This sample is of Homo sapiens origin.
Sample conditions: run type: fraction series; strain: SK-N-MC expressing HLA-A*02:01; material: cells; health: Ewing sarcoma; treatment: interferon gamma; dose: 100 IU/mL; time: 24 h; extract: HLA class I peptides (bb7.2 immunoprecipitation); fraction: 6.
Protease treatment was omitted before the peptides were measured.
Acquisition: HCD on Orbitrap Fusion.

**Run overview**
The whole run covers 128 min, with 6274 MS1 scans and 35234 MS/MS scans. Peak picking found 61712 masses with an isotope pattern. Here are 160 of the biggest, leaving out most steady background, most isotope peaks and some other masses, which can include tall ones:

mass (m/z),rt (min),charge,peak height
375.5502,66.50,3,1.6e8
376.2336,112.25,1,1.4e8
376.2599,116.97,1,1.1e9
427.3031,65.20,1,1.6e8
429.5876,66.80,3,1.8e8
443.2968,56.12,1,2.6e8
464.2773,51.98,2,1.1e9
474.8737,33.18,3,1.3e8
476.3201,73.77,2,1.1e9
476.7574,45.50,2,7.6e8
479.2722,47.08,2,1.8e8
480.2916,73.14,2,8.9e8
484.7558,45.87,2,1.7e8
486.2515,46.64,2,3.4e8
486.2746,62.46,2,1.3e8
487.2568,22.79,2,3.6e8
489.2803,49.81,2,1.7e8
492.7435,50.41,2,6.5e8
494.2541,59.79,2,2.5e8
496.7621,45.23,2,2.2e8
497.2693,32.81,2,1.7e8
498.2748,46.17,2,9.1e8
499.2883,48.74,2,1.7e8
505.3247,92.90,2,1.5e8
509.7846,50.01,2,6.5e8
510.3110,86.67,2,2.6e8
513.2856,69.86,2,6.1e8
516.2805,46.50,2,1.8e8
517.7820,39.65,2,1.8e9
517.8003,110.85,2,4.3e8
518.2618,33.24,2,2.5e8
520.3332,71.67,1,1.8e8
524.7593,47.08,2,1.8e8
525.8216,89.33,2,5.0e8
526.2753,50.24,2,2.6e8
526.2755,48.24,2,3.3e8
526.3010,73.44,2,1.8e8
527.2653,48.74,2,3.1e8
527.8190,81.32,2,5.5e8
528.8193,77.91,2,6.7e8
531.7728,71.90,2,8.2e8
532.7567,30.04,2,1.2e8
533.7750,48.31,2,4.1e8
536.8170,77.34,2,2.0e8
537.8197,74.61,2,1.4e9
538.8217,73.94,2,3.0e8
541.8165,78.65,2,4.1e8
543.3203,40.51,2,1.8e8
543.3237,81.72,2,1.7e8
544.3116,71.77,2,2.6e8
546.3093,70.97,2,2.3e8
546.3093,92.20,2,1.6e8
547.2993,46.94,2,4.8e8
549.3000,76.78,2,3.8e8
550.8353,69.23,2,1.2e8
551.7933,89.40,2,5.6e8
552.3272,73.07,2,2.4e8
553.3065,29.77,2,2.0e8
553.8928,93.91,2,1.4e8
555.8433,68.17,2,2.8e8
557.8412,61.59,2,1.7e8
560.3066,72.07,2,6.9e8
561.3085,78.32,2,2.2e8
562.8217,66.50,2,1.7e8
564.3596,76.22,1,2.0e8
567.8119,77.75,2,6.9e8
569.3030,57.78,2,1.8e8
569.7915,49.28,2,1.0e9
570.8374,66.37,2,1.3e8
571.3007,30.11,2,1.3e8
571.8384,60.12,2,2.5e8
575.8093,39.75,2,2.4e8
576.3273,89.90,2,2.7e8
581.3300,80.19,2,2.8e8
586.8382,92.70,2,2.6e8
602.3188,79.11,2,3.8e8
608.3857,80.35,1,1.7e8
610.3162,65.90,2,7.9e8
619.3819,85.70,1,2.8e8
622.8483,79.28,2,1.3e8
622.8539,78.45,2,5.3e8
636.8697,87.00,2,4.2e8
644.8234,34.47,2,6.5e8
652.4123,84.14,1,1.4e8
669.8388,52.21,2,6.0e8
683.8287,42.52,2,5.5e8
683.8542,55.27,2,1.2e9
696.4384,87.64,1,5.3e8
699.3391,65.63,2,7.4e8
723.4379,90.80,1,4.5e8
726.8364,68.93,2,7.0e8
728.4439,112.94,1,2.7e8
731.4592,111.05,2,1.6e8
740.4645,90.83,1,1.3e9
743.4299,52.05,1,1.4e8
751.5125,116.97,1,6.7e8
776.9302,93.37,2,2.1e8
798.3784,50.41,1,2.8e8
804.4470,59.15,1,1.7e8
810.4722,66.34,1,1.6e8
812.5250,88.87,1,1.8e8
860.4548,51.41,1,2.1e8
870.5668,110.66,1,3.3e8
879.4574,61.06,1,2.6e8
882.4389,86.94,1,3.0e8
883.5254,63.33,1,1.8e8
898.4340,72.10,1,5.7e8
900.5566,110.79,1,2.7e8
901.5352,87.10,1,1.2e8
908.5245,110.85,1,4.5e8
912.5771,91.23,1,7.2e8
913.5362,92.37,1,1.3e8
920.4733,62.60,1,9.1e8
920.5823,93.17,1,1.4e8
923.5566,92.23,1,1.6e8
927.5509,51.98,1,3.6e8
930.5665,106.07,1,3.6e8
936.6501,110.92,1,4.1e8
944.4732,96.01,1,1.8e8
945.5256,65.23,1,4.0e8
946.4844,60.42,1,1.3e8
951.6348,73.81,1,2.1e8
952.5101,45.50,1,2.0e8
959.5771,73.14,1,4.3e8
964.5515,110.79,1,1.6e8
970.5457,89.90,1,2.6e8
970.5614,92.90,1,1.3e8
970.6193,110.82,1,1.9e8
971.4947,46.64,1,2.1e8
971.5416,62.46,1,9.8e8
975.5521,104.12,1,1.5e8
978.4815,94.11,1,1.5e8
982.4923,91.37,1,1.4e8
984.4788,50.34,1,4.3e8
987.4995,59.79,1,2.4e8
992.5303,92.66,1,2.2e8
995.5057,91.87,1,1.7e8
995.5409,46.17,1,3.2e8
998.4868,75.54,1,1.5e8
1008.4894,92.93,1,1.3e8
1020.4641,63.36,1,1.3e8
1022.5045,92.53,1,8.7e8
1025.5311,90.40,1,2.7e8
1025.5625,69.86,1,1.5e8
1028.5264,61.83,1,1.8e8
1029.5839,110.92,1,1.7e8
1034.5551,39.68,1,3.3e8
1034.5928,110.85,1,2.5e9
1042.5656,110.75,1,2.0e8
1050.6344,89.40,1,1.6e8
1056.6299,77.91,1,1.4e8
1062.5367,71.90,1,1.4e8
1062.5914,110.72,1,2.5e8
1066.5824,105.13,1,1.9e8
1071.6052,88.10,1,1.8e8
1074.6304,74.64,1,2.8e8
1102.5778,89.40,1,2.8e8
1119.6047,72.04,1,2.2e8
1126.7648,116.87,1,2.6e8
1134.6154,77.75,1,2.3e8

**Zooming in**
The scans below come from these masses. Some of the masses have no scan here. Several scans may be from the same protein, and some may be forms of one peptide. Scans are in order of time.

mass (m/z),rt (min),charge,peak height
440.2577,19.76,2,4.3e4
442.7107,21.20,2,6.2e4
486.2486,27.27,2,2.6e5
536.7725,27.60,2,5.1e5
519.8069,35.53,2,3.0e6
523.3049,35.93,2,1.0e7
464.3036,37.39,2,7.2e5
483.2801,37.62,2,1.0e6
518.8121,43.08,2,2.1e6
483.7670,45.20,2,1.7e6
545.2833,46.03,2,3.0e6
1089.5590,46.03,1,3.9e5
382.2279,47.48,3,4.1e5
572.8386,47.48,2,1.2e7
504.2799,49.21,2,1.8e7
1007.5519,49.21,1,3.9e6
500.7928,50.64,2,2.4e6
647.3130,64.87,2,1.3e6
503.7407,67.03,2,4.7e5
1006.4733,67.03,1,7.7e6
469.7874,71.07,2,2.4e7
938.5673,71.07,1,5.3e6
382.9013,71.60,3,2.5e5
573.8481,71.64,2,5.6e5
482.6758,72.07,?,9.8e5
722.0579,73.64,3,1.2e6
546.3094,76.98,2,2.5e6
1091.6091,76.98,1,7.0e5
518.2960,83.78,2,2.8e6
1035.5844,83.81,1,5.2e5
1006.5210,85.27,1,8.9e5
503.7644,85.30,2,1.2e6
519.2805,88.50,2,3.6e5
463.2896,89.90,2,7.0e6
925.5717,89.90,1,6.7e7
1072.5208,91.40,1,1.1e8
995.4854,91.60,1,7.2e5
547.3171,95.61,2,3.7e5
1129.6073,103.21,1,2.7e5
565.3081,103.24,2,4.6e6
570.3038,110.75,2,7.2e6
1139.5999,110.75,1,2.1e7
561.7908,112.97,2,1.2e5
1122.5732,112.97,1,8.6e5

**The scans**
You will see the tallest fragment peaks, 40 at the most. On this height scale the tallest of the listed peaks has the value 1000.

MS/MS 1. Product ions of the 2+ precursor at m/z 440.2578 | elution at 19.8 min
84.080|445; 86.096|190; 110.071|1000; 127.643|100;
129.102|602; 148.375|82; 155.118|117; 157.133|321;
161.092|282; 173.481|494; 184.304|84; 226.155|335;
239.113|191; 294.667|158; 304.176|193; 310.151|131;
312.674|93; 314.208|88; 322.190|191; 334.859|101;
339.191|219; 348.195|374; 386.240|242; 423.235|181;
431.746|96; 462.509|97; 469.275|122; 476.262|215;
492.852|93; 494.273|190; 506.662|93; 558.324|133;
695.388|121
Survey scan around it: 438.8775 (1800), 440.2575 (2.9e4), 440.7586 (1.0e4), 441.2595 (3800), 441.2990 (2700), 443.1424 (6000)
Assignments: 161.09: y2 +AA; 386.24: y4 +PK; 558.32: y6 +TA; 695.39: y7 +H; 348.20: y7++; 322.19: b3 +ALH; 423.24: b4 +T; 494.27: b5 +A; 339.19: y7-H2O++; 304.18: b3-H2O; 476.26: b5-H2O; 157.13: a2; 431.75: p-NH3++; 226.16: internal PK; 239.11: internal HT; 310.15: internal HTA; 84.08: K-NH3 immonium; 86.10: L/I immonium; 110.07: H immonium
Leading candidate: ALHTAPKAA (confidence 90%)
From: Iroquois-class homeodomain protein IRX-2 (IRX2, Q9BZI1)

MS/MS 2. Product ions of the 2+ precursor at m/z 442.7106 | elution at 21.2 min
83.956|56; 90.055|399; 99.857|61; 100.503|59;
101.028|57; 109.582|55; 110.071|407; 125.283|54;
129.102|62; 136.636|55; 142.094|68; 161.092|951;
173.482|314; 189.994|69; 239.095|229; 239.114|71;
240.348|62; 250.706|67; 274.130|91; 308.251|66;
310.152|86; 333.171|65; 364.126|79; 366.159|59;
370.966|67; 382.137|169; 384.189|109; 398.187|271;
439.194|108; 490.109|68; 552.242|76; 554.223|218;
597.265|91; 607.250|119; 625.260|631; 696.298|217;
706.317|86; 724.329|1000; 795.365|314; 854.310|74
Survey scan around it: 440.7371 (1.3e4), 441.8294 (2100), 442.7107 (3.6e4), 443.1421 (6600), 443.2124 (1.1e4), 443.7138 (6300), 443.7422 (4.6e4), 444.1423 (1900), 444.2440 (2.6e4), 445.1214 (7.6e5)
Assignments: 90.06: y1 +A; 161.09: y2 +A; 310.15: b3 +ATH; 439.19: b4 +E; 554.22: b5 +D; 625.26: b6 +A; 724.33: b7 +V; 795.37: b8 +A; 398.19: b8++; 607.25: b6-H2O; 706.32: b7-H2O; 597.27: a6; 239.11: internal TH; 364.13: internal HED-H2O; 382.14: internal HED; 110.07: H immonium
Leading candidate: ATHEDAVAA (confidence 95%)
From: Heterogeneous nuclear ribonucleoprotein H (HNRNPH1, P31943) (or a close relative)

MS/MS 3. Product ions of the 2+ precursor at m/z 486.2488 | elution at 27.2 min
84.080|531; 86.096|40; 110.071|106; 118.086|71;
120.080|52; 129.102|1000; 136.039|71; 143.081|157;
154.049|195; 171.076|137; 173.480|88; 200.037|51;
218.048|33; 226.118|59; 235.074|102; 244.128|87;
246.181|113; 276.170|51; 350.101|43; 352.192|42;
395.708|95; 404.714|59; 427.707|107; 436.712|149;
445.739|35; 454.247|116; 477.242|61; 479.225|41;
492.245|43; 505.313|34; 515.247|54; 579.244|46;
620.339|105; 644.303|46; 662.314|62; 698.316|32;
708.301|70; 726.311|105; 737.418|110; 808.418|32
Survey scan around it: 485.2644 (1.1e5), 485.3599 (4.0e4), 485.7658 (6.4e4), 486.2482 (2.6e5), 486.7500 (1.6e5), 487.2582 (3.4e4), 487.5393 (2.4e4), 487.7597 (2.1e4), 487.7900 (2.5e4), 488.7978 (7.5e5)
Assignments: 118.09: y1 +V; 246.18: y2 +K; 737.42: y6; 235.07: b2 +SM(+15.99); 350.10: b3 +D; 579.24: b5 +KT; 726.31: b6 +F; 427.71: b7++ +K; 171.08: b2-CH4SO; 515.25: b5-CH4SO; 662.31: b6-CH4SO; 708.30: b6-H2O; 698.32: a6; 454.25: p-CH4SO++; 477.24: p-H2O++; 84.08: K-NH3 immonium; 120.08: F immonium
Leading candidate: SM(+15.99)DKTFKV (confidence 99%)
From: WD repeat-containing protein 25 (WDR25, Q64LD2)

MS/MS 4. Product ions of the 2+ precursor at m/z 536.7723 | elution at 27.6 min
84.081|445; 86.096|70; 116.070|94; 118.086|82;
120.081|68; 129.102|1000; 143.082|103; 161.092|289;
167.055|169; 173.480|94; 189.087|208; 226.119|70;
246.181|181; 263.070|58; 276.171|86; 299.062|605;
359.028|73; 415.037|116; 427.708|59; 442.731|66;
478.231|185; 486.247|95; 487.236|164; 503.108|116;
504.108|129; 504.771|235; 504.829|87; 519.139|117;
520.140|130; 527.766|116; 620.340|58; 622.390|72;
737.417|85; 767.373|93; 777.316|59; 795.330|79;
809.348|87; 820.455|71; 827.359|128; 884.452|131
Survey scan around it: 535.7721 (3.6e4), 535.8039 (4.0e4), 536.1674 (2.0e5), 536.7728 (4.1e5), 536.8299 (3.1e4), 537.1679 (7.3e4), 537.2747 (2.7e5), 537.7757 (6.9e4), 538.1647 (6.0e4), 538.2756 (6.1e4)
Compared with scan 3, this peptide measures about 101.05 Da heavier. The peaks in common include that scan's y1, y2 and y6. Shifted by that mass, divided by the ion's charge: scan 3's b6 to 827.36 (b7 here), b7++ to 478.23 (b8++ here).
Assignments: 118.09: y1 +V; 246.18: y2 +K; 622.39: y5 +KTF; 737.42: y6 +D; 884.45: y7 +M(+15.99); 442.73: y7++; 486.25: y8++ +S; 189.09: b2 +TS; 827.36: b7; 478.23: b8++ +K; 820.46: y7-CH4SO; 809.35: b7-H2O; 161.09: a2; 504.77: p-CH4SO++; 527.77: p-H2O++; 84.08: K-NH3 immonium; 120.08: F immonium
Leading candidate: TSM(+15.99)DKTFKV (confidence 99%)
From: WD repeat-containing protein 25 (WDR25, Q64LD2)

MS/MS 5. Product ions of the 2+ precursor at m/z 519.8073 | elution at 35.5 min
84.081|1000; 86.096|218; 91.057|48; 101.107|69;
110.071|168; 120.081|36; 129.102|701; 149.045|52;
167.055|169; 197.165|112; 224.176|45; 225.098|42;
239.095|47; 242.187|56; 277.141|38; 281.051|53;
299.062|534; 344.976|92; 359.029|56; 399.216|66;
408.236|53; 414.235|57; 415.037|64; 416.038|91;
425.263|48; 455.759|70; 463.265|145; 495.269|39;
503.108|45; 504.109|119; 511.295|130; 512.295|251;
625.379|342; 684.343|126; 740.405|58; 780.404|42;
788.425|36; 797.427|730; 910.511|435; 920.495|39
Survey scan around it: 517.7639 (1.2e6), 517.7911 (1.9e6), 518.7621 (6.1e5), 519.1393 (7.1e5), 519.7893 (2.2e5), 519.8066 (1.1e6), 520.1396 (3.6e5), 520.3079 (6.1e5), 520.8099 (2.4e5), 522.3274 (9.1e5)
Assignments: 425.26: y3 +HRL; 512.30: y4 +S; 625.38: y5 +I; 740.41: y6 +D; 797.43: y7 +G; 399.22: y7++; 910.51: y8 +L; 455.76: y8++; 242.19: b2 +KL; 414.24: b4 +GD; 408.24: y3-NH3; 495.27: y4-NH3; 780.40: y7-NH3; 224.18: b2-H2O; 101.11: a1; 511.30: p-NH3++; 225.10: internal SH; 84.08: K-NH3 immonium; 86.10: L/I immonium; 110.07: H immonium
Leading candidate: KLGDISHRL (confidence 99%)
From: Centrosomal protein of 89 kDa (CEP89, Q96ST8)

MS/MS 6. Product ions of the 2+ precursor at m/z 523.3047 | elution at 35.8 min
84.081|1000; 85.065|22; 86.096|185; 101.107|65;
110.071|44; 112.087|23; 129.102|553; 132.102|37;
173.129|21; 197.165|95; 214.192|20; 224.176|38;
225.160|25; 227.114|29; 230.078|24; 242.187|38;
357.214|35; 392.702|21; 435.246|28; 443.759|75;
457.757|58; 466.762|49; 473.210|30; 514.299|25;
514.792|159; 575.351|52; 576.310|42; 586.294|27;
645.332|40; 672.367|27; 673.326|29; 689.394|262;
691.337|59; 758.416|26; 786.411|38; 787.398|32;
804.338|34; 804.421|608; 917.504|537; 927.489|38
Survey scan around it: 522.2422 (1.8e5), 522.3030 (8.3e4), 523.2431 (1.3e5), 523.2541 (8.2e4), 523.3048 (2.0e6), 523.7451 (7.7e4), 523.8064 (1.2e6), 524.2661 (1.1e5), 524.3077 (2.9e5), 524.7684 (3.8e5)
Assignments: 132.10: y1 +L; 575.35: y5; 689.39: y6 +N; 804.42: y7 +D; 917.50: y8 +L; 242.19: b2 +KL; 357.21: b3 +D; 457.76: b8++; 672.37: y6-NH3; 786.41: y7-H2O; 787.40: y7-NH3; 224.18: b2-H2O; 225.16: b2-NH3; 392.70: b7-NH3++; 101.11: a1; 214.19: a2; 514.30: p-H2O++; 514.79: p-NH3++; 230.08: internal DN; 473.21: internal DNSR; 84.08: K-NH3 immonium; 86.10: L/I immonium; 112.09: R-NH3 immonium
Leading candidate: KLDNSRSIL (confidence 99%)
From: CTD nuclear envelope phosphatase 1 (CTDNEP1, O95476)

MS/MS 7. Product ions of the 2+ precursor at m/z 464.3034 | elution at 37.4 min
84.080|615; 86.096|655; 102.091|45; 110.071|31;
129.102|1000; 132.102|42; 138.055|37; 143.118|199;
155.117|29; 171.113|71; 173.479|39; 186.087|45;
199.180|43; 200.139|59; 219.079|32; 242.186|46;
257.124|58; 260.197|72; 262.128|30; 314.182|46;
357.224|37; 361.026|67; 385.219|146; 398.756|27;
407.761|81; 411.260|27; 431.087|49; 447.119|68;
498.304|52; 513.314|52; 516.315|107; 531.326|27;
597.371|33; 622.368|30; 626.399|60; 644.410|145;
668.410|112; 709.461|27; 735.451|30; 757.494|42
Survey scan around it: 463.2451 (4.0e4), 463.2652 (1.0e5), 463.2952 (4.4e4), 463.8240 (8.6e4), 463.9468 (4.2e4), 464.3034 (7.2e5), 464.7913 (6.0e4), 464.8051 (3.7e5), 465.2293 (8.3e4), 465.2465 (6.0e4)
Assignments: 132.10: y1 +L; 260.20: y2 +K; 516.32: y6; 644.41: y7 +K; 757.49: y8 +I; 171.11: b2 +GL; 597.37: b7; 668.41: b8 +A; 398.76: b9++ +K; 242.19: y2-H2O; 143.12: a2; 186.09: internal GGA; 257.12: internal GGAA; 314.18: internal KGGA; 84.08: K-NH3 immonium; 86.10: L/I immonium
Leading candidate: GLIKGGAAKL (confidence 99%)
From: Cytosolic 5'-nucleotidase 3A (NT5C3A, Q9H0P0)

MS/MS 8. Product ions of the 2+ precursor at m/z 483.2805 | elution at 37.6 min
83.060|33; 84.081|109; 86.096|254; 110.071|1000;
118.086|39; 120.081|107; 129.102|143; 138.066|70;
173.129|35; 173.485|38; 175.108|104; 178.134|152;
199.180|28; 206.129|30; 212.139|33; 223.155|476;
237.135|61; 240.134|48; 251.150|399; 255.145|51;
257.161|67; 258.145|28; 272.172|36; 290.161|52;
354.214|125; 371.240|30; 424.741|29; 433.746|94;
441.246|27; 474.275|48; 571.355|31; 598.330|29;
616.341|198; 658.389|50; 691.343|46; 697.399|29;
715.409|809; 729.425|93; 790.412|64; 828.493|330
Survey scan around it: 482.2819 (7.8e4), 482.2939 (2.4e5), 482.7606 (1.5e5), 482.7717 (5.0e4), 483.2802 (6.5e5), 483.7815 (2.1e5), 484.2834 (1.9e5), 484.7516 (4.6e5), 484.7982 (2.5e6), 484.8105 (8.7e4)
Assignments: 118.09: y1 +V; 371.24: y3 +PR; 571.36: y5 +LS; 658.39: y6 +S; 715.41: y7 +G; 828.49: y8 +L; 251.15: b2 +HL; 424.74: b8++; 257.16: y2-NH3; 354.21: y3-NH3; 441.25: y4-NH3; 697.40: y7-H2O; 290.16: b3-H2O; 223.16: a2; 474.28: p-H2O++; 240.13: internal LGS-H2O; 258.15: internal LGS; 86.10: L/I immonium; 110.07: H immonium
Leading candidate: HLGSLSPRV (confidence 99%)
From: Ubiquitin-protein ligase E3B (UBE3B, Q7Z3V4)

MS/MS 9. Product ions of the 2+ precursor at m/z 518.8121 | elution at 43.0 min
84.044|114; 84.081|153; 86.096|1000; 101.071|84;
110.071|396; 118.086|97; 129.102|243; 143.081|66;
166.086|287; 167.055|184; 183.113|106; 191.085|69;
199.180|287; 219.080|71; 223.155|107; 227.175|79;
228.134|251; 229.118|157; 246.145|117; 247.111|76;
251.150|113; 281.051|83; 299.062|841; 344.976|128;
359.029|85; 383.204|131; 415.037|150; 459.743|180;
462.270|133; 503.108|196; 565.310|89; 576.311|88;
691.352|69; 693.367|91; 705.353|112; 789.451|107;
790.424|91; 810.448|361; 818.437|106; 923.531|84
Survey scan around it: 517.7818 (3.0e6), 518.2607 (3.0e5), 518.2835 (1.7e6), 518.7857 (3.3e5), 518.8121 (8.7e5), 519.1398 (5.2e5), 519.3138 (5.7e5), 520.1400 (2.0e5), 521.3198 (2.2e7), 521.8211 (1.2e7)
Assignments: 118.09: y1 +V; 246.15: y2 +Q; 383.20: y3 +H; 810.45: y7; 923.53: y8 +L; 462.27: y8++; 227.18: b2 +IL; 228.13: y2-H2O; 229.12: y2-NH3; 199.18: a2; 84.04: E-H2O immonium; 84.08: K-NH3 immonium; 86.10: L/I immonium; 101.07: Q immonium; 110.07: H immonium
Leading candidate: ILGEKLHQV (confidence 99%)
From: Acetyl-CoA carboxylase 2 (ACACB, O00763)

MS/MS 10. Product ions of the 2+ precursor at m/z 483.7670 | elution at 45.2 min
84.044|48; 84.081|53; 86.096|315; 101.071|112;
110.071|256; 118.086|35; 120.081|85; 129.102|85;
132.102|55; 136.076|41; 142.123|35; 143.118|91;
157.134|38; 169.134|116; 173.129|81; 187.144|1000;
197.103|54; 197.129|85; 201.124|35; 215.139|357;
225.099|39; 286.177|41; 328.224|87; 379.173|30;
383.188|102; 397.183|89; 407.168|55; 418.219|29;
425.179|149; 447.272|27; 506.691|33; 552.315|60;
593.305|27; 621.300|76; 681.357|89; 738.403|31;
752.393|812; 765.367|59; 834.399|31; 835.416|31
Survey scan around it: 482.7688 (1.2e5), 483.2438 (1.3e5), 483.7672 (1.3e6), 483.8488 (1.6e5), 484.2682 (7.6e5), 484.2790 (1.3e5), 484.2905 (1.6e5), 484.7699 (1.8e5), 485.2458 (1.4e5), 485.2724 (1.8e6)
Assignments: 132.10: y1 +L; 328.22: y3 +PV; 552.32: y5 +SH; 681.36: y6 +E; 752.39: y7 +A; 215.14: b2 +TL; 286.18: b3 +A; 418.22: b8++; 447.27: y4-H2O; 197.13: b2-H2O; 621.30: b6-H2O; 187.14: a2; 197.10: internal SH-CO; 225.10: internal SH; 425.18: internal AESH; 84.04: E-H2O immonium; 86.10: L/I immonium; 110.07: H immonium
Leading candidate: TLAESHPVL (confidence 99%)
From: Protein Abitram (ABITRAM, Q9NX38)

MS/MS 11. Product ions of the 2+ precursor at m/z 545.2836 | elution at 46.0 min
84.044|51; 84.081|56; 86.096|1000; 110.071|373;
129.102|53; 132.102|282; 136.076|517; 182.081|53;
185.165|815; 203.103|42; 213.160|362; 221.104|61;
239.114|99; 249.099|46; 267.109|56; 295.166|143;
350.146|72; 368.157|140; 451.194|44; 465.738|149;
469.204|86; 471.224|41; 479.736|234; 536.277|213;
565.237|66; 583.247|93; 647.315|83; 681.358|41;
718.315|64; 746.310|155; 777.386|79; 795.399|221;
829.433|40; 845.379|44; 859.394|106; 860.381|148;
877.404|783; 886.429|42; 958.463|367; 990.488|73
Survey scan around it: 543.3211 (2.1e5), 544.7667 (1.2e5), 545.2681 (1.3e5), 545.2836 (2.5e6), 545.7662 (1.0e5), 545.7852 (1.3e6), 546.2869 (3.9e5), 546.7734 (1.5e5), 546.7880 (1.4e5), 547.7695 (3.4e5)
Assignments: 132.10: y1 +L; 295.17: y2 +Y; 647.32: y5 +HTN; 877.40: y7 +TE; 990.49: y8 +I; 213.16: b2 +VI; 681.36: b6; 795.40: b7 +N; 958.46: b8 +Y; 479.74: b8++; 859.39: y7-H2O; 860.38: y7-NH3; 777.39: b7-H2O; 471.22: b8-NH3++; 185.17: a2; 536.28: p-H2O++; 221.10: internal HT-H2O; 239.11: internal HT; 249.10: internal EH-H2O; 267.11: internal EH; 350.15: internal TEH-H2O; 368.16: internal TEH; 469.20: internal TEHT; 84.04: E-H2O immonium; 86.10: L/I immonium; 110.07: H immonium; 136.08: Y immonium
Leading candidate: VITEHTNYL (confidence 99%)
From: Serine/threonine-protein kinase ATR (ATR, Q13535)

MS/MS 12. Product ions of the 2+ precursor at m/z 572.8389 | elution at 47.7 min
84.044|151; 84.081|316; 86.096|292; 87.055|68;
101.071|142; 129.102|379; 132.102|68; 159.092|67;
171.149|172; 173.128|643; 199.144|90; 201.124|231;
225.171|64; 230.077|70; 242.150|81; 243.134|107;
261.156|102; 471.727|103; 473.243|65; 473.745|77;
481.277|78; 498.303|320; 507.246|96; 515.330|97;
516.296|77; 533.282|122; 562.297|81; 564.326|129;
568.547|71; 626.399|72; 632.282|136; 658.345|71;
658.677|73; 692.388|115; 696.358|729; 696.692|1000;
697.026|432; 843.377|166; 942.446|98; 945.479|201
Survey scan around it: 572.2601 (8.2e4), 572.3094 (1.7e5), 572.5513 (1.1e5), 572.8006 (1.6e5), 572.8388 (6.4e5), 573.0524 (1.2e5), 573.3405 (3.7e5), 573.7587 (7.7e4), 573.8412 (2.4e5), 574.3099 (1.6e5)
Assignments: 132.10: y1 +L; 498.30: b4; 626.40: b5 +K; 242.15: y2-H2O; 243.13: y2-NH3; 481.28: b4-NH3; 564.33: p-NH3++; 84.04: Q-NH3 immonium; 84.08: K-NH3 immonium; 86.10: L/I immonium; 101.07: Q immonium
Leading candidate: RLLDKATSQL (confidence 90%)
From: Hepatocyte growth factor-regulated tyrosine kinase substrate (HGS, O14964)

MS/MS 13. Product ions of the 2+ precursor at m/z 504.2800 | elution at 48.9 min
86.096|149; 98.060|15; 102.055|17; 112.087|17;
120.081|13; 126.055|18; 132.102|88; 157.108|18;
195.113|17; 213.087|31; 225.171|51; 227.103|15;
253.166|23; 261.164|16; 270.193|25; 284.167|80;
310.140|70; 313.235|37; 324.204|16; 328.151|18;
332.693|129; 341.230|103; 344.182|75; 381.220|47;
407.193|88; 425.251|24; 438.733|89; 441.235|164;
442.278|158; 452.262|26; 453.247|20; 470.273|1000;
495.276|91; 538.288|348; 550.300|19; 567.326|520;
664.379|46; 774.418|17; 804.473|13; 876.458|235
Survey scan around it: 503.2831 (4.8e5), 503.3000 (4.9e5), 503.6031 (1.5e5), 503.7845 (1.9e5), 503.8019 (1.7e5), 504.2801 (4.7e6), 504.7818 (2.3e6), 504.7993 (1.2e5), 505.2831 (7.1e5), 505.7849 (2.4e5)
Assignments: 132.10: y1 +L; 344.18: y3 +PD; 441.24: y4 +P; 538.29: y5 +P; 270.19: b2 +RL; 341.23: b3 +A; 470.27: b4 +E; 567.33: b5 +P; 284.17: b5++; 664.38: b6 +P; 332.69: b6++; 381.22: b7++ +P; 876.46: b8 +D; 438.73: b8++; 253.17: b2-NH3; 324.20: b3-NH3; 452.26: b4-H2O; 453.25: b4-NH3; 550.30: b5-NH3; 313.24: a3; 442.28: a4; 495.28: p-H2O++; 195.11: internal PP; 213.09: internal PD; 227.10: internal EP; 310.14: internal PPD; 407.19: internal PPPD; 86.10: L/I immonium; 102.06: E immonium; 112.09: R-NH3 immonium
Leading candidate: RLAEPPPDL (confidence 99%)
From: Protocadherin-16 (DCHS1, Q96JQ0)

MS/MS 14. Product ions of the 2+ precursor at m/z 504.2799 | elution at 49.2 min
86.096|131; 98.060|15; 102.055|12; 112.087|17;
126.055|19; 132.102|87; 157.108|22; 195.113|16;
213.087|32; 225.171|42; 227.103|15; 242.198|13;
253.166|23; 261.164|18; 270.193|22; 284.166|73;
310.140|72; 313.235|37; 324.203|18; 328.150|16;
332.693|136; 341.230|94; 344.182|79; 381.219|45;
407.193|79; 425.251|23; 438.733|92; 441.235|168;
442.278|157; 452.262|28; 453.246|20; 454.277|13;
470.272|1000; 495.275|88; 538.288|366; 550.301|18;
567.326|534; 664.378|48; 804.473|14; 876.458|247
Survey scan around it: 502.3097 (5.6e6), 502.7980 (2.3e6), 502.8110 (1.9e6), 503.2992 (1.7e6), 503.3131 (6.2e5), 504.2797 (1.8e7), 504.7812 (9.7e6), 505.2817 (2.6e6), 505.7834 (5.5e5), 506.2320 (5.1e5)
The same precursor as scan 13 and at about the same time. Shared peaks include scan 13's b6++, b7++, b8, b8++, y1, y3, y4 and y5.
Assignments: 132.10: y1 +L; 344.18: y3 +PD; 441.24: y4 +P; 538.29: y5 +P; 270.19: b2 +RL; 341.23: b3 +A; 470.27: b4 +E; 567.33: b5 +P; 284.17: b5++; 664.38: b6 +P; 332.69: b6++; 381.22: b7++ +P; 876.46: b8 +D; 438.73: b8++; 253.17: b2-NH3; 324.20: b3-NH3; 452.26: b4-H2O; 453.25: b4-NH3; 550.30: b5-NH3; 242.20: a2; 313.24: a3; 442.28: a4; 495.28: p-H2O++; 195.11: internal PP; 213.09: internal PD; 227.10: internal EP; 310.14: internal PPD; 407.19: internal PPPD; 86.10: L/I immonium; 102.06: E immonium; 112.09: R-NH3 immonium
Leading candidate: RLAEPPPDL (confidence 99%)
From: Protocadherin-16 (DCHS1, Q96JQ0)

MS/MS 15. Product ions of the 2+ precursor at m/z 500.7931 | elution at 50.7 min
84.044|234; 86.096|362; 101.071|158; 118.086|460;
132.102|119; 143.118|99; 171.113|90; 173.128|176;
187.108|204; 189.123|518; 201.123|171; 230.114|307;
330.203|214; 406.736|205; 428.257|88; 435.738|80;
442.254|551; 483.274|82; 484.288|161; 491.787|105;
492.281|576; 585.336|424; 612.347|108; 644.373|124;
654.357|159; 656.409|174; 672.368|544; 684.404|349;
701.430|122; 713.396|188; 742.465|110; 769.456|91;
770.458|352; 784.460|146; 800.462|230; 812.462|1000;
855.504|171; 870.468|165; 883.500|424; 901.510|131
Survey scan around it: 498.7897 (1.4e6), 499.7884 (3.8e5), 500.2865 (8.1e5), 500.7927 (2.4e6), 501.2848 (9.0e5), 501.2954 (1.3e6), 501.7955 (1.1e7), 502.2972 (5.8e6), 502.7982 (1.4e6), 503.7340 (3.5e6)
Assignments: 118.09: y1 +V; 189.12: y2 +A; 800.46: y7; 901.51: y8 +T; 201.12: b2 +VT; 585.34: b5 +LRD; 684.40: b6 +V; 812.46: b7 +Q; 406.74: b7++; 883.50: b8 +A; 442.25: b8++; 171.11: y2-H2O; 173.13: a2; 656.41: a6; 855.50: a8; 491.79: p-H2O++; 492.28: p-NH3++; 484.29: internal LRDV; 84.04: Q-NH3 immonium; 86.10: L/I immonium; 101.07: Q immonium
Leading candidate: VTLRDVQAV (confidence 99%)
From: RNA exonuclease 1 homolog (REXO1, Q8N1G1)

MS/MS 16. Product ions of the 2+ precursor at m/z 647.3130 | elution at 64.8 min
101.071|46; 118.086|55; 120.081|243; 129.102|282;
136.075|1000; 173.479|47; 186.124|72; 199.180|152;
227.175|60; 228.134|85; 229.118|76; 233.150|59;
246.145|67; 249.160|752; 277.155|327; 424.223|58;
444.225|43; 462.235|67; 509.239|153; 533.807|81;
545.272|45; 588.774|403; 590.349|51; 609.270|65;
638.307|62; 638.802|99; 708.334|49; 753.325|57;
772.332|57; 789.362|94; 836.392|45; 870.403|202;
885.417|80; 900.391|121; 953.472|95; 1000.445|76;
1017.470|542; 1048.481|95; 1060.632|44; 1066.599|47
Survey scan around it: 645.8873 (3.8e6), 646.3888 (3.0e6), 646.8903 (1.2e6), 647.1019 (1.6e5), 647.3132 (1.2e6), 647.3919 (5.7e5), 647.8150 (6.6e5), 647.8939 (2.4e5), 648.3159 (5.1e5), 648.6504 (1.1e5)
Assignments: 118.09: y1 +V; 246.15: y2 +Q; 870.40: y7; 1017.47: y8 +F; 509.24: y8++; 277.16: b2 +YL; 424.22: b3 +F; 885.42: b7; 1048.48: b8 +Y; 588.77: b9++ +Q; 228.13: y2-H2O; 229.12: y2-NH3; 953.47: y8-CH4SO; 1000.45: y8-NH3; 249.16: a2; 638.31: p-H2O++; 638.80: p-NH3++; 186.12: internal GK; 462.24: internal FGKE; 101.07: Q immonium; 120.08: F immonium; 136.08: Y immonium
Leading candidate: YLFGKEM(+15.99)YQV (confidence 99%)
From: Actin-related protein 6 (ACTR6, Q9GZN1)

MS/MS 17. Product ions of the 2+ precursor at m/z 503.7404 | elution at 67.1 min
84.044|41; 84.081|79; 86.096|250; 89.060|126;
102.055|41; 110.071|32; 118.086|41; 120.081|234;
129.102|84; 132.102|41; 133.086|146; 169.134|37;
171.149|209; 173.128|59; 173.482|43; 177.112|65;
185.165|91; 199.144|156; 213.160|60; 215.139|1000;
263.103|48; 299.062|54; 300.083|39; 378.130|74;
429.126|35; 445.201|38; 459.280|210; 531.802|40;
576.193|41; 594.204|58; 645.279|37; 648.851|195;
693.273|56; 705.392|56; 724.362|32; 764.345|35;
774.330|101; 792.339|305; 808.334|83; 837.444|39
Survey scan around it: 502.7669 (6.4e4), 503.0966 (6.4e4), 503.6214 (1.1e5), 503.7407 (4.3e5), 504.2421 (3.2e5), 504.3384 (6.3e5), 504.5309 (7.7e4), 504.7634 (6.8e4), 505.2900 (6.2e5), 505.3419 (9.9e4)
Assignments: 118.09: y1 +V; 215.14: y2 +P; 808.33: y7; 199.14: b2 +VV; 792.34: b7; 774.33: b7-H2O; 171.15: a2; 764.35: a7; 263.10: internal FD; 378.13: internal FDD; 84.04: E-H2O immonium; 102.06: E immonium; 120.08: F immonium
Leading candidate: VVFDDSEPV (confidence 90%)
From: Ras GTPase-activating protein-binding protein 2 (G3BP2, Q9UN86) (or a close relative)

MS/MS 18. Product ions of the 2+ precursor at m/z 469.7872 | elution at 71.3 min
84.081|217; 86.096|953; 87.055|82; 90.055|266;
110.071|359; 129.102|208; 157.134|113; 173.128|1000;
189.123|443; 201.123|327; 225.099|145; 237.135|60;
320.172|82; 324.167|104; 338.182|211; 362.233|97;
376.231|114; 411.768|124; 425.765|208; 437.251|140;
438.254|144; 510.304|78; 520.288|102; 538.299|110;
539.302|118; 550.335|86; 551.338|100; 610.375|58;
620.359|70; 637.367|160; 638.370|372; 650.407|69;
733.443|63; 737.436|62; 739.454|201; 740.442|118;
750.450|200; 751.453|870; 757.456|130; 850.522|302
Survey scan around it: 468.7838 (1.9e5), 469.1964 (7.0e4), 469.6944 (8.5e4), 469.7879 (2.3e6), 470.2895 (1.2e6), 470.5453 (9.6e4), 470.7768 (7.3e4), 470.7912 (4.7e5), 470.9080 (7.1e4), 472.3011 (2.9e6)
Assignments: 90.06: y1 +A; 189.12: y2 +V; 201.12: b2 +SL; 538.30: b5 +LSH; 637.37: b6 +V; 750.45: b7 +I; 520.29: b5-H2O; 173.13: a2; 510.30: a5; 225.10: internal SH; 237.14: internal HV; 320.17: internal LSH-H2O; 324.17: internal SHV; 338.18: internal LSH; 437.25: internal LSHV; 86.10: L/I immonium; 110.07: H immonium
Leading candidate: SLLSHVIVA (confidence 90%) / VHTVLSLIG (confidence 5%)
The fragments do not clearly separate these candidates.
From: Serine/threonine-protein kinase ATR (ATR, Q13535)

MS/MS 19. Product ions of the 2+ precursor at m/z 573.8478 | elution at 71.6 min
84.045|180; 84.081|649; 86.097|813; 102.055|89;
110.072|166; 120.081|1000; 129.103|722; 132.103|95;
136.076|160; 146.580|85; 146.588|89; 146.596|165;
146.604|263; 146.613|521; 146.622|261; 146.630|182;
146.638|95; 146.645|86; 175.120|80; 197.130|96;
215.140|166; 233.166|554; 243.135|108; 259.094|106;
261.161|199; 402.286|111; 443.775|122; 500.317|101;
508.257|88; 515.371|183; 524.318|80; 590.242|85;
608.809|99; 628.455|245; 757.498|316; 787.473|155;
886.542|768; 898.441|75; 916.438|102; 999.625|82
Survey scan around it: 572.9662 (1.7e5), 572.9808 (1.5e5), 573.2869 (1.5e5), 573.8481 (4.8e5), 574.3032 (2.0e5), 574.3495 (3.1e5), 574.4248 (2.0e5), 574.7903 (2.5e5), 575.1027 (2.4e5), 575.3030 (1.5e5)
Assignments: 402.29: y3 +KRV; 515.37: y4 +I; 628.46: y5 +I; 757.50: y6 +E; 886.54: y7 +E; 443.78: y7++; 999.63: y8 +L; 500.32: y8++; 261.16: b2 +FL; 233.17: a2; 215.14: internal LE-CO; 243.14: internal LE; 259.09: internal EE; 84.05: E-H2O immonium; 84.08: K-NH3 immonium; 86.10: L/I immonium; 102.06: E immonium; 120.08: F immonium
Leading candidate: FLEEIIKRV (confidence 99%)
From: Ubiquitin-protein ligase E3B (UBE3B, Q7Z3V4)

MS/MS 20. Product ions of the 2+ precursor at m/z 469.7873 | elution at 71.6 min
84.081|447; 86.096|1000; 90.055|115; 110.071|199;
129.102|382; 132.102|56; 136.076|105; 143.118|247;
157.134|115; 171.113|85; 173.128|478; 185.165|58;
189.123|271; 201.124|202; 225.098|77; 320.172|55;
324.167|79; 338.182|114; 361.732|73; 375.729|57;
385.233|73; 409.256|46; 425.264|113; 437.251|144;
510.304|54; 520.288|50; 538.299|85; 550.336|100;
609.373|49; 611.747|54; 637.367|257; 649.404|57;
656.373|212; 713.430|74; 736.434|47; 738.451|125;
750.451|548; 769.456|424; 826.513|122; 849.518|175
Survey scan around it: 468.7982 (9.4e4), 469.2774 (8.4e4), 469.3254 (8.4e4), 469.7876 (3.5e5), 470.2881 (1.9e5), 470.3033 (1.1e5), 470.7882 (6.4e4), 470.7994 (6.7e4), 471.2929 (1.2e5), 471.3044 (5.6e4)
Same precursor as scan 18 and at about the same time. The peaks in common include that scan's b2, b5, b6, b7, y1 and y2.
Assignments: 90.06: y1 +A; 189.12: y2 +V; 738.45: y7; 201.12: b2 +SL; 538.30: b5 +LSH; 637.37: b6 +V; 750.45: b7 +I; 375.73: b7++; 849.52: b8 +V; 425.26: b8++; 171.11: y2-H2O; 520.29: b5-H2O; 173.13: a2; 510.30: a5; 609.37: a6; 225.10: internal SH; 320.17: internal LSH-H2O; 324.17: internal SHV; 338.18: internal LSH; 437.25: internal LSHV; 86.10: L/I immonium; 110.07: H immonium
Leading candidate: SLLSHVIVA (confidence 99%)
From: Serine/threonine-protein kinase ATR (ATR, Q13535)

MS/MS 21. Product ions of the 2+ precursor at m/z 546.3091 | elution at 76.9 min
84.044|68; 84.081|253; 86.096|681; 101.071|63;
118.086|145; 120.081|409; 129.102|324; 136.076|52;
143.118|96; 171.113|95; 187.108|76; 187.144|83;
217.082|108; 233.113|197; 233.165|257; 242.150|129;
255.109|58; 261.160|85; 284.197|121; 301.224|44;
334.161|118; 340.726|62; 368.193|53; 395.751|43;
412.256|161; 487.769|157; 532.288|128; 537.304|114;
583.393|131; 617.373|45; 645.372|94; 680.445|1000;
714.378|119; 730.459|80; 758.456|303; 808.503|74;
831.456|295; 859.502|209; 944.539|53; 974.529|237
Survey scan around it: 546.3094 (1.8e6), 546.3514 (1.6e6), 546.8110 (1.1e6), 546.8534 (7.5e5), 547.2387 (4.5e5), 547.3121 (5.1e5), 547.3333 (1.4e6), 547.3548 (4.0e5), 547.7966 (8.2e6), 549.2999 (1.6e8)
Assignments: 118.09: y1 +V; 233.11: y2 +D; 334.16: y3 +T; 831.46: y7; 944.54: y8 +I; 261.16: b2 +FI; 532.29: b4 +DR; 645.37: b5 +I; 758.46: b6 +L; 859.50: b7 +T; 974.53: b8 +D; 487.77: b8++; 233.17: a2; 617.37: a5; 730.46: a6; 537.30: p-H2O++; 217.08: internal TD; 86.10: L/I immonium; 120.08: F immonium
Leading candidate: FIDRILTDV (confidence 99%)
From: Serine/threonine-protein kinase ATR (ATR, Q13535)
Probable second peptide in the scan: GLLQPPVRIV, 2+, precursor 546.35. Ions: 171.11: b2; 284.20: b3; 412.26: b4; 583.39: y5; 680.45: y6; 808.50: y7

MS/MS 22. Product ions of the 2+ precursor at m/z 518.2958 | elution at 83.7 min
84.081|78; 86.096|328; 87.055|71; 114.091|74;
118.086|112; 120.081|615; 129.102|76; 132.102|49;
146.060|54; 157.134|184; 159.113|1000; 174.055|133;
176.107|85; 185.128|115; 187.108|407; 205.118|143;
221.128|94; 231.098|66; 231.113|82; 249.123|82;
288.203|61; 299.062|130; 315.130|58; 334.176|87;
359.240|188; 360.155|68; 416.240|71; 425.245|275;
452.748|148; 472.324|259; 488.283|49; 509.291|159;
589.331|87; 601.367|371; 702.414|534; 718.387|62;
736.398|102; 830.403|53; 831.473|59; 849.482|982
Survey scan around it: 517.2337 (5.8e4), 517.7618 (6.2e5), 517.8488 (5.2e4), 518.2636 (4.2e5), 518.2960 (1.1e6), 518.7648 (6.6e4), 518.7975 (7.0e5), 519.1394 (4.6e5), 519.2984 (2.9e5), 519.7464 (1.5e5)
Assignments: 132.10: y1 +L; 288.20: y2 +R; 359.24: y3 +A; 472.32: y4 +I; 601.37: y5 +E; 702.41: y6 +T; 849.48: y7 +F; 425.25: y7++; 187.11: b2 +SV; 334.18: b3 +F; 452.75: b8++; 114.09: y1-H2O; 831.47: y7-H2O; 416.24: y7-H2O++; 159.11: a2; 509.29: p-H2O++; 157.13: internal IA-CO; 185.13: internal IA; 221.13: internal FT-CO; 231.10: internal TE; 231.11: internal FT-H2O; 249.12: internal FT; 86.10: L/I immonium; 120.08: F immonium
Leading candidate: SVFTEIARL (confidence 99%)
From: Protocadherin-16 (DCHS1, Q96JQ0)

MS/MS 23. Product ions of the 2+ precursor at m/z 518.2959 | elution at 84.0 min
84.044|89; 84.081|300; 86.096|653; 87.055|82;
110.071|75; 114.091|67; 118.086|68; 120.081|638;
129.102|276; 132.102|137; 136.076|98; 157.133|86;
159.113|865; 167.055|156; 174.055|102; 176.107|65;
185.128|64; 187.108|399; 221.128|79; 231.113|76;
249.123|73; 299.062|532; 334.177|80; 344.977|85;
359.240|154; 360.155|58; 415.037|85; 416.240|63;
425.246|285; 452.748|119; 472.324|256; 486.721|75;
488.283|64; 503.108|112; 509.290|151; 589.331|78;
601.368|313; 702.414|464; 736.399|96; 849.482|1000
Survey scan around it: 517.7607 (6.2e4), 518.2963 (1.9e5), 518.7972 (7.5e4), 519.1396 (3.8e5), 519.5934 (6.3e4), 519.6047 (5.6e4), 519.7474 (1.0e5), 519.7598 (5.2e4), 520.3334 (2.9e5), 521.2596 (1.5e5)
Same precursor as scan 22 and at about the same time. The peaks in common include scan 22's b8++, y1, y3, y4, y5, y6, y7 and y7++.
Assignments: 132.10: y1 +L; 359.24: y3 +AR; 472.32: y4 +I; 601.37: y5 +E; 702.41: y6 +T; 849.48: y7 +F; 425.25: y7++; 187.11: b2 +SV; 334.18: b3 +F; 452.75: b8++; 114.09: y1-H2O; 416.24: y7-H2O++; 159.11: a2; 509.29: p-H2O++; 157.13: internal IA-CO; 185.13: internal IA; 221.13: internal FT-CO; 231.11: internal FT-H2O; 249.12: internal FT; 84.04: E-H2O immonium; 86.10: L/I immonium; 120.08: F immonium
Leading candidate: SVFTEIARL (confidence 99%)
From: Protocadherin-16 (DCHS1, Q96JQ0)

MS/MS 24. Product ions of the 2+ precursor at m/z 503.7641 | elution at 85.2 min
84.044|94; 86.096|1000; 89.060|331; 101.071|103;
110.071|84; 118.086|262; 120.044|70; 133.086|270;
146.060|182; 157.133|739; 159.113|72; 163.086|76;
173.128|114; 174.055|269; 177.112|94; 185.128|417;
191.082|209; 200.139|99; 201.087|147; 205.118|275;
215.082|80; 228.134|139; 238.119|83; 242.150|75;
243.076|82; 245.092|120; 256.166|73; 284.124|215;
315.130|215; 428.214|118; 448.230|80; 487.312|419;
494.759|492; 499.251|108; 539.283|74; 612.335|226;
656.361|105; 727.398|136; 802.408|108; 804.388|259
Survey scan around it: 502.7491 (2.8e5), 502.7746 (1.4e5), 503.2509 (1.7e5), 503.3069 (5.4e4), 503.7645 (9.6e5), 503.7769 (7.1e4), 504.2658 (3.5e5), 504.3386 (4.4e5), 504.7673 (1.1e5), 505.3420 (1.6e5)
Assignments: 118.09: y1 +V; 185.13: b2 +AL; 428.21: b4 +DQ; 499.25: b5 +A; 612.34: b6 +L; 804.39: y7-H2O; 157.13: a2; 494.76: p-H2O++; 200.14: internal LN-CO; 228.13: internal LN; 315.13: internal DQA; 84.04: Q-NH3 immonium; 86.10: L/I immonium; 101.07: Q immonium
Leading candidate: ALDQALNYV (confidence 85%)
From: Laminin subunit alpha-4 (LAMA4, Q16363)

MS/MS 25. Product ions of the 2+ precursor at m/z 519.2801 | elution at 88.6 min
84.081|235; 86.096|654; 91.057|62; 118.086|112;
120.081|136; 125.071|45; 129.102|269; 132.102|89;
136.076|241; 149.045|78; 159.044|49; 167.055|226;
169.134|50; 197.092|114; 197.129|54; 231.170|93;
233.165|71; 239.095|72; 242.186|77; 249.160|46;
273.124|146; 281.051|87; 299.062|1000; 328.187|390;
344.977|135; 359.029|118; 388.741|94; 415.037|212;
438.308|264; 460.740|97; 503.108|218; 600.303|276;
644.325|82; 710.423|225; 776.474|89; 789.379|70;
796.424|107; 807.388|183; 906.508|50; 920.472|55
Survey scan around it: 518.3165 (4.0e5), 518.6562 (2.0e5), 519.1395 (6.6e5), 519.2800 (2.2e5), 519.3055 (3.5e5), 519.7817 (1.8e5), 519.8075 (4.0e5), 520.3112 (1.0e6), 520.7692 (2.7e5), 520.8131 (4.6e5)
Assignments: 118.09: y1 +V; 231.17: y2 +I; 644.33: b6; 807.39: b7 +Y; 920.47: b8 +I; 789.38: b7-H2O; 86.10: L/I immonium; 136.08: Y immonium
Leading candidate: TELNSVYIV (confidence 40%) / TVISENYLV (confidence 15%) / TQDSVIYLV (confidence 15%) / LTVSQDYIV (confidence 10%)
The fragments do not clearly separate these candidates.

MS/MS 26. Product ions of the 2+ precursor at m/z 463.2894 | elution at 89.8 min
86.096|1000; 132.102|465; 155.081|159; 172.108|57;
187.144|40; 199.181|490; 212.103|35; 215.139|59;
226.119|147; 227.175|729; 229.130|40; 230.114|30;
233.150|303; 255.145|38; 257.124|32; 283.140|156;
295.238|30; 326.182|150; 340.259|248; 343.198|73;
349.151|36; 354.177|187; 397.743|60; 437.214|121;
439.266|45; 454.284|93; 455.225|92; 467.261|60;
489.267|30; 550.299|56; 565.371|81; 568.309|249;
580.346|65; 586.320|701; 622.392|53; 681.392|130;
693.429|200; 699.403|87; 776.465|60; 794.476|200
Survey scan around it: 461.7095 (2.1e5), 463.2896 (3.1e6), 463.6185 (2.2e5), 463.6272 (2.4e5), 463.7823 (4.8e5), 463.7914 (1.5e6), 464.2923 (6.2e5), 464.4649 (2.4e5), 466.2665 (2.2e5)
Assignments: 132.10: y1 +L; 233.15: y2 +T; 489.27: y6; 586.32: y7 +P; 699.40: y8 +L; 227.18: b2 +LL; 340.26: b3 +L; 565.37: b6 +PGA; 622.39: b7 +G; 693.43: b8 +A; 794.48: b9 +T; 215.14: y2-H2O; 343.20: y4-H2O; 568.31: y7-H2O; 681.39: y8-H2O; 776.47: b9-H2O; 199.18: a2; 454.28: p-H2O++; 155.08: internal PG; 212.10: internal GAT-H2O; 226.12: internal PGA; 230.11: internal GAT; 257.12: internal GAGA; 283.14: internal PGAG; 354.18: internal PGAGA; 455.23: internal PGAGAT; 86.10: L/I immonium
Leading candidate: LLLPGAGATL (confidence 99%)
From: Protocadherin-16 (DCHS1, Q96JQ0)

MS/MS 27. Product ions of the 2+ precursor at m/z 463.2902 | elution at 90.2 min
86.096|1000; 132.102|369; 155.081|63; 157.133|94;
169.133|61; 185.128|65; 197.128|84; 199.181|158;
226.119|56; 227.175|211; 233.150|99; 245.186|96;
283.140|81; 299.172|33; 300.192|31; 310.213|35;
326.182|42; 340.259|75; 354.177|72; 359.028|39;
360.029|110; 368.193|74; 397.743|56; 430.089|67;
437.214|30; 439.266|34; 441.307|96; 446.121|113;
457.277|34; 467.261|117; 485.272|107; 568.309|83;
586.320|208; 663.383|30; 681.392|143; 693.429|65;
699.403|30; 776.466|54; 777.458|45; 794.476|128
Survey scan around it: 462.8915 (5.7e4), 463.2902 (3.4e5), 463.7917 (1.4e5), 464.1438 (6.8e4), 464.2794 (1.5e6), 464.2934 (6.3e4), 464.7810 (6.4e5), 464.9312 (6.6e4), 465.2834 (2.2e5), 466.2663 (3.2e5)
The same precursor as scan 26 and at about the same time. The peaks in common include that scan's b2, b3, b8, b9, y1, y2, y7 and y8.
Assignments: 132.10: y1 +L; 233.15: y2 +T; 586.32: y7; 699.40: y8 +L; 227.18: b2 +LL; 340.26: b3 +L; 693.43: b8; 794.48: b9 +T; 568.31: y7-H2O; 681.39: y8-H2O; 776.47: b9-H2O; 199.18: a2; 155.08: internal PG; 226.12: internal PGA; 283.14: internal PGAG; 354.18: internal PGAGA; 86.10: L/I immonium
Leading candidate: LLLPGAGATL (confidence 90%) / ALNSVPVII (confidence 5%)
The fragments do not clearly separate these candidates.
From: Protocadherin-16 (DCHS1, Q96JQ0)

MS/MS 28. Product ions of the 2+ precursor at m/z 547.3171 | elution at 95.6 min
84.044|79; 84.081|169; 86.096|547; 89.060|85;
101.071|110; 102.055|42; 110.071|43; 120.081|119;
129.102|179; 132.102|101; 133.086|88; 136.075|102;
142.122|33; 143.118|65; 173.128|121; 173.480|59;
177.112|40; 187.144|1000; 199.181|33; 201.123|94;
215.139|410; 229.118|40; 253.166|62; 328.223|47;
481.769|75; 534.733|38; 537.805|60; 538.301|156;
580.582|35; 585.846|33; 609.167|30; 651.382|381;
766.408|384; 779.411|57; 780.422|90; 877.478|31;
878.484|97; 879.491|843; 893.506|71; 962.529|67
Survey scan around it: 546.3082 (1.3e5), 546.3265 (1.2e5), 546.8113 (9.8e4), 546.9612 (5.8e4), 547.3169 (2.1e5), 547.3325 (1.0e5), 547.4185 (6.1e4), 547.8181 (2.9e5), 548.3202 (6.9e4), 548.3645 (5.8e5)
Assignments: 132.10: y1 +L; 538.30: y4 +RSY; 651.38: y5 +L; 766.41: y6 +D; 879.49: y7 +L; 215.14: b2 +TL; 328.22: b3 +L; 962.53: b8; 481.77: b8++; 187.14: a2; 201.12: internal LD-CO; 229.12: internal LD; 86.10: L/I immonium; 136.08: Y immonium
Leading candidate: TLLDLRSYL (confidence 99%)
From: Trafficking protein particle complex subunit 10 (TRAPPC10, P48553)

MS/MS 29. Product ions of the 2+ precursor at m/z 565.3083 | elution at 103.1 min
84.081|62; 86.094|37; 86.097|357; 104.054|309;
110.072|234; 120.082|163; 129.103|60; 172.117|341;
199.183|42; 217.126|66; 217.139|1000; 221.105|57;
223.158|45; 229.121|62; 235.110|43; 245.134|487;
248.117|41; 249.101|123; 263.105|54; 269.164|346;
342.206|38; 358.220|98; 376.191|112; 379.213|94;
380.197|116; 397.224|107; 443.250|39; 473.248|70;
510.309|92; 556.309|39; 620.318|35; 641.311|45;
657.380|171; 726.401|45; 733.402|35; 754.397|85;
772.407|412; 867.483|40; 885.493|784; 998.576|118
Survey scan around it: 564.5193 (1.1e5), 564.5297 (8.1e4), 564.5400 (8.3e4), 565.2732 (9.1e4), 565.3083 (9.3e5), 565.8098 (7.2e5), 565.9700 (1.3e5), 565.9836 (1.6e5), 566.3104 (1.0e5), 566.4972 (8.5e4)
Assignments: 269.16: y2 +HI; 397.22: y3 +Q; 510.31: y4 +I; 657.38: y5 +F; 772.41: y6 +D; 885.49: y7 +L; 443.25: y7++; 998.58: y8 +L; 245.13: b2 +ML; 358.22: b3 +L; 473.25: b4 +D; 620.32: b5 +F; 733.40: b6 +I; 379.21: y3-H2O; 380.20: y3-NH3; 754.40: y6-H2O; 867.48: y7-H2O; 217.14: a2; 556.31: p-H2O++; 229.12: internal LD; 235.11: internal DF-CO; 263.11: internal DF; 342.21: internal LLD; 376.19: internal LDF; 86.10: L/I immonium; 104.05: M immonium; 110.07: H immonium; 120.08: F immonium
Leading candidate: MLLDFIQHI (confidence 99%)
From: Serine/threonine-protein kinase ATR (ATR, Q13535)

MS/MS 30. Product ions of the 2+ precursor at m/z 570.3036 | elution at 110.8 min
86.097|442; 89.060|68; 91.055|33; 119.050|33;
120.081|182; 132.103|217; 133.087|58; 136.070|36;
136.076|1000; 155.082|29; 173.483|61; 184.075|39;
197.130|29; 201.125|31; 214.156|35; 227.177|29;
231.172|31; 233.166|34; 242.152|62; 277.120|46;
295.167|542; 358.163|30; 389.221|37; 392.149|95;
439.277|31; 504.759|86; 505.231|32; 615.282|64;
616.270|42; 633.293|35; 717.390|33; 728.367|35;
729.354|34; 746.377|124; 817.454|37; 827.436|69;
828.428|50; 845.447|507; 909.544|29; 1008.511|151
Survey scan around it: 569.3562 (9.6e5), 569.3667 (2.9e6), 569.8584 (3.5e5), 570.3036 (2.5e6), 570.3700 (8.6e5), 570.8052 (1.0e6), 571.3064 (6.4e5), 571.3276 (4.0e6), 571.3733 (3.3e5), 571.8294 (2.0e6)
Assignments: 132.10: y1 +L; 295.17: y2 +Y; 242.15: b2 +QL; 389.22: b3 +F; 633.29: b5 +ED; 746.38: b6 +L; 845.45: b7 +V; 1008.51: b8 +Y; 615.28: b5-H2O; 616.27: b5-NH3; 728.37: b6-H2O; 729.35: b6-NH3; 827.44: b7-H2O; 828.43: b7-NH3; 214.16: a2; 817.45: a7; 277.12: internal FE; 358.16: internal EDL; 392.15: internal FED; 505.23: internal LFED; 86.10: L/I immonium; 120.08: F immonium; 136.08: Y immonium
Leading candidate: QLFEDLVYL (confidence 99%)
From: Serine/threonine-protein kinase ATR (ATR, Q13535)

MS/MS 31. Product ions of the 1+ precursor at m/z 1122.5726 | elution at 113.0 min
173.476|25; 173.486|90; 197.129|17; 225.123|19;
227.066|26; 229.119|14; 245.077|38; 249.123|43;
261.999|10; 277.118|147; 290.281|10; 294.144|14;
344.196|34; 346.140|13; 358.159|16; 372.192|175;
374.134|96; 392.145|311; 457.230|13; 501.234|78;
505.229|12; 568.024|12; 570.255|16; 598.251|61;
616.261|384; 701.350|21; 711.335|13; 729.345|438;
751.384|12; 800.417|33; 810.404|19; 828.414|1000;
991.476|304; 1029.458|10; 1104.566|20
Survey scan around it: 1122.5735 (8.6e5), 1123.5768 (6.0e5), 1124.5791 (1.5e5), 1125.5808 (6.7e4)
Against scan 30, this peptide measures about 17.03 Da lighter. Shifted by that mass: that scan's b2 to 225.12, b3 to 372.19, b5 to 616.26, b6 to 729.35, b7 to 828.41.
Assignments: 751.38: y6; 225.12: b2 +(-17.03)-QL; 372.19: b3 +F; 501.23: b4 +E; 616.26: b5 +D; 729.35: b6 +L; 828.41: b7 +V; 991.48: b8 +Y; 598.25: b5-H2O; 711.34: b6-H2O; 810.40: b7-H2O; 197.13: a2; 344.20: a3; 701.35: a6; 800.42: a7; 1104.57: p-H2O; 227.07: internal ED-H2O; 229.12: internal DL; 245.08: internal ED; 249.12: internal FE-CO; 277.12: internal FE; 358.16: internal EDL; 374.13: internal FED-H2O; 392.15: internal FED; 457.23: internal EDLV; 505.23: internal LFED
Leading candidate: (-17.03)-QLFEDLVYL (confidence 99%)
From: Serine/threonine-protein kinase ATR (ATR, Q13535)

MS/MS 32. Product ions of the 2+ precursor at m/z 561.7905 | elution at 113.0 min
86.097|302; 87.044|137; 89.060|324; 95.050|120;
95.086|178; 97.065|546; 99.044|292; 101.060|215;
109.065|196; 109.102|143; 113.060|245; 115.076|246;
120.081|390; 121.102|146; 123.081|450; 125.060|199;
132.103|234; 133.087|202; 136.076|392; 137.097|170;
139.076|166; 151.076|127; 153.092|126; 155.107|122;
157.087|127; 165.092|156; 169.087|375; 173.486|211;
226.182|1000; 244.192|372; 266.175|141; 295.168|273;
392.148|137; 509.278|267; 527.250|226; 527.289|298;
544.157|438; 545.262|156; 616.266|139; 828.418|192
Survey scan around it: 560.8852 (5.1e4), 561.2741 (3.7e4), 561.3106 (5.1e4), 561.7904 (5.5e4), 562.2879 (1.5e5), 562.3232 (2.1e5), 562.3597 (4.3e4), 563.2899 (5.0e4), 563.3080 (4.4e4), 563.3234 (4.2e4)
Relative to scan 30, this peptide measures about 17.03 Da lighter. The peaks in common include that scan's y1 and y2. Moved by the same mass: that scan's b5 to 616.27, b7 to 828.42.
Assignments: 132.10: y1 +L; 295.17: y2 +Y; 616.27: b5; 828.42: b7 +LV; 86.10: L/I immonium; 120.08: F immonium; 136.08: Y immonium
Leading candidate: (-17.03)-QLFEDLVYL (confidence 90%)
From: Serine/threonine-protein kinase ATR (ATR, Q13535)

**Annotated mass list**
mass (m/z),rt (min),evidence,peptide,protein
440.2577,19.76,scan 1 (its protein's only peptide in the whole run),ALHTAPKAA,IRX2 (rests on one peptide)
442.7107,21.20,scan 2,ATHEDAVAA,HNRNPH1 (or a close relative)
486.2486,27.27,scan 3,SM(+15.99)DKTFKV,WDR25
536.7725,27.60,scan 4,TSM(+15.99)DKTFKV,WDR25
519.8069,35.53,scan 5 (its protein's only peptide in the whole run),KLGDISHRL,CEP89 (rests on one peptide)
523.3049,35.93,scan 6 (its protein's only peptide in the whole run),KLDNSRSIL,CTDNEP1 (rests on one peptide)
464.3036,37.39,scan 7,GLIKGGAAKL,NT5C3A
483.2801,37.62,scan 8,HLGSLSPRV,UBE3B
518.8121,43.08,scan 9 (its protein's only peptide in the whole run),ILGEKLHQV,ACACB (rests on one peptide)
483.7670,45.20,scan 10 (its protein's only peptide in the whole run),TLAESHPVL,ABITRAM (rests on one peptide)
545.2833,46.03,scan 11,VITEHTNYL,ATR
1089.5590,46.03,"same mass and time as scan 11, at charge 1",VITEHTNYL,ATR
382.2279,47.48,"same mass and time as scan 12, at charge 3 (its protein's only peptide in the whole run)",RLLDKATSQL,HGS (rests on one peptide)
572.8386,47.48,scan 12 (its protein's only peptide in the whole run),RLLDKATSQL,HGS (rests on one peptide)
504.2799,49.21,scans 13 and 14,RLAEPPPDL,DCHS1
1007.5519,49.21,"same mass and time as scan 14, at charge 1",RLAEPPPDL,DCHS1
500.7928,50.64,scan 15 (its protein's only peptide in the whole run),VTLRDVQAV,REXO1 (rests on one peptide)
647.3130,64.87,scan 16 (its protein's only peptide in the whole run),YLFGKEM(+15.99)YQV,ACTR6 (rests on one peptide)
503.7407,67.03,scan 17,VVFDDSEPV,G3BP2 (or a close relative)
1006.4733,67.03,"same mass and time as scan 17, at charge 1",VVFDDSEPV,G3BP2 (or a close relative)
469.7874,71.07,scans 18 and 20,SLLSHVIVA,ATR
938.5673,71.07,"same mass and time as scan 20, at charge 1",SLLSHVIVA,ATR
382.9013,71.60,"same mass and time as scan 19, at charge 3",FLEEIIKRV,UBE3B
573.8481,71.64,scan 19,FLEEIIKRV,UBE3B
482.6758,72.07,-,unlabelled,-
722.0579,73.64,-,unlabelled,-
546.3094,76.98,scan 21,FIDRILTDV,ATR
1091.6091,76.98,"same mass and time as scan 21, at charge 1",FIDRILTDV,ATR
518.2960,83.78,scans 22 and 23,SVFTEIARL,DCHS1
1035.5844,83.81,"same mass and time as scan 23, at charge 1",SVFTEIARL,DCHS1
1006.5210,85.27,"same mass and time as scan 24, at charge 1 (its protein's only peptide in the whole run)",ALDQALNYV,LAMA4 (rests on one peptide)
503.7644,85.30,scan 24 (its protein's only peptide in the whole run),ALDQALNYV,LAMA4 (rests on one peptide)
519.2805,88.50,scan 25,TELNSVYIV (only a guess),-
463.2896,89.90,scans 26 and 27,LLLPGAGATL,DCHS1
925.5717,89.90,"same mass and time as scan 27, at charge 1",LLLPGAGATL,DCHS1
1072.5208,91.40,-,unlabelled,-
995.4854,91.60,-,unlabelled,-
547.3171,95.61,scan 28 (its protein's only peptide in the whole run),TLLDLRSYL,TRAPPC10 (rests on one peptide)
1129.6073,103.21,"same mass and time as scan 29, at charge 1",MLLDFIQHI,ATR
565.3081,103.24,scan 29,MLLDFIQHI,ATR
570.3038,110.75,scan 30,QLFEDLVYL,ATR
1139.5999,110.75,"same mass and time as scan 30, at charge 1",QLFEDLVYL,ATR
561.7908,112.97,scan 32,(-17.03)-QLFEDLVYL,ATR
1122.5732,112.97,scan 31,(-17.03)-QLFEDLVYL,ATR

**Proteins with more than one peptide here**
- Scans 3 and 4: 2 peptides of WD repeat-containing protein 25 (WDR25, Q64LD2). These scans cover residues 267-275 of its 544 residues.
- Scans 8 and 19: 2 peptides of Ubiquitin-protein ligase E3B (UBE3B, Q7Z3V4). These scans cover residues 318-326 and 734-742 of its 1068 residues.
- Scans 11, 18, 20, 21, 29, 30, 31 and 32: 5 peptides of Serine/threonine-protein kinase ATR (ATR, Q13535). These scans cover residues 40-48, 67-75, 151-159, 1210-1218 and 2125-2133 of its 2644 residues.
- Scans 13, 14, 22, 23, 26 and 27: 3 peptides of Protocadherin-16 (DCHS1, Q96JQ0). These scans cover residues 1316-1324, 3097-3106 and 3178-3186 of its 3298 residues.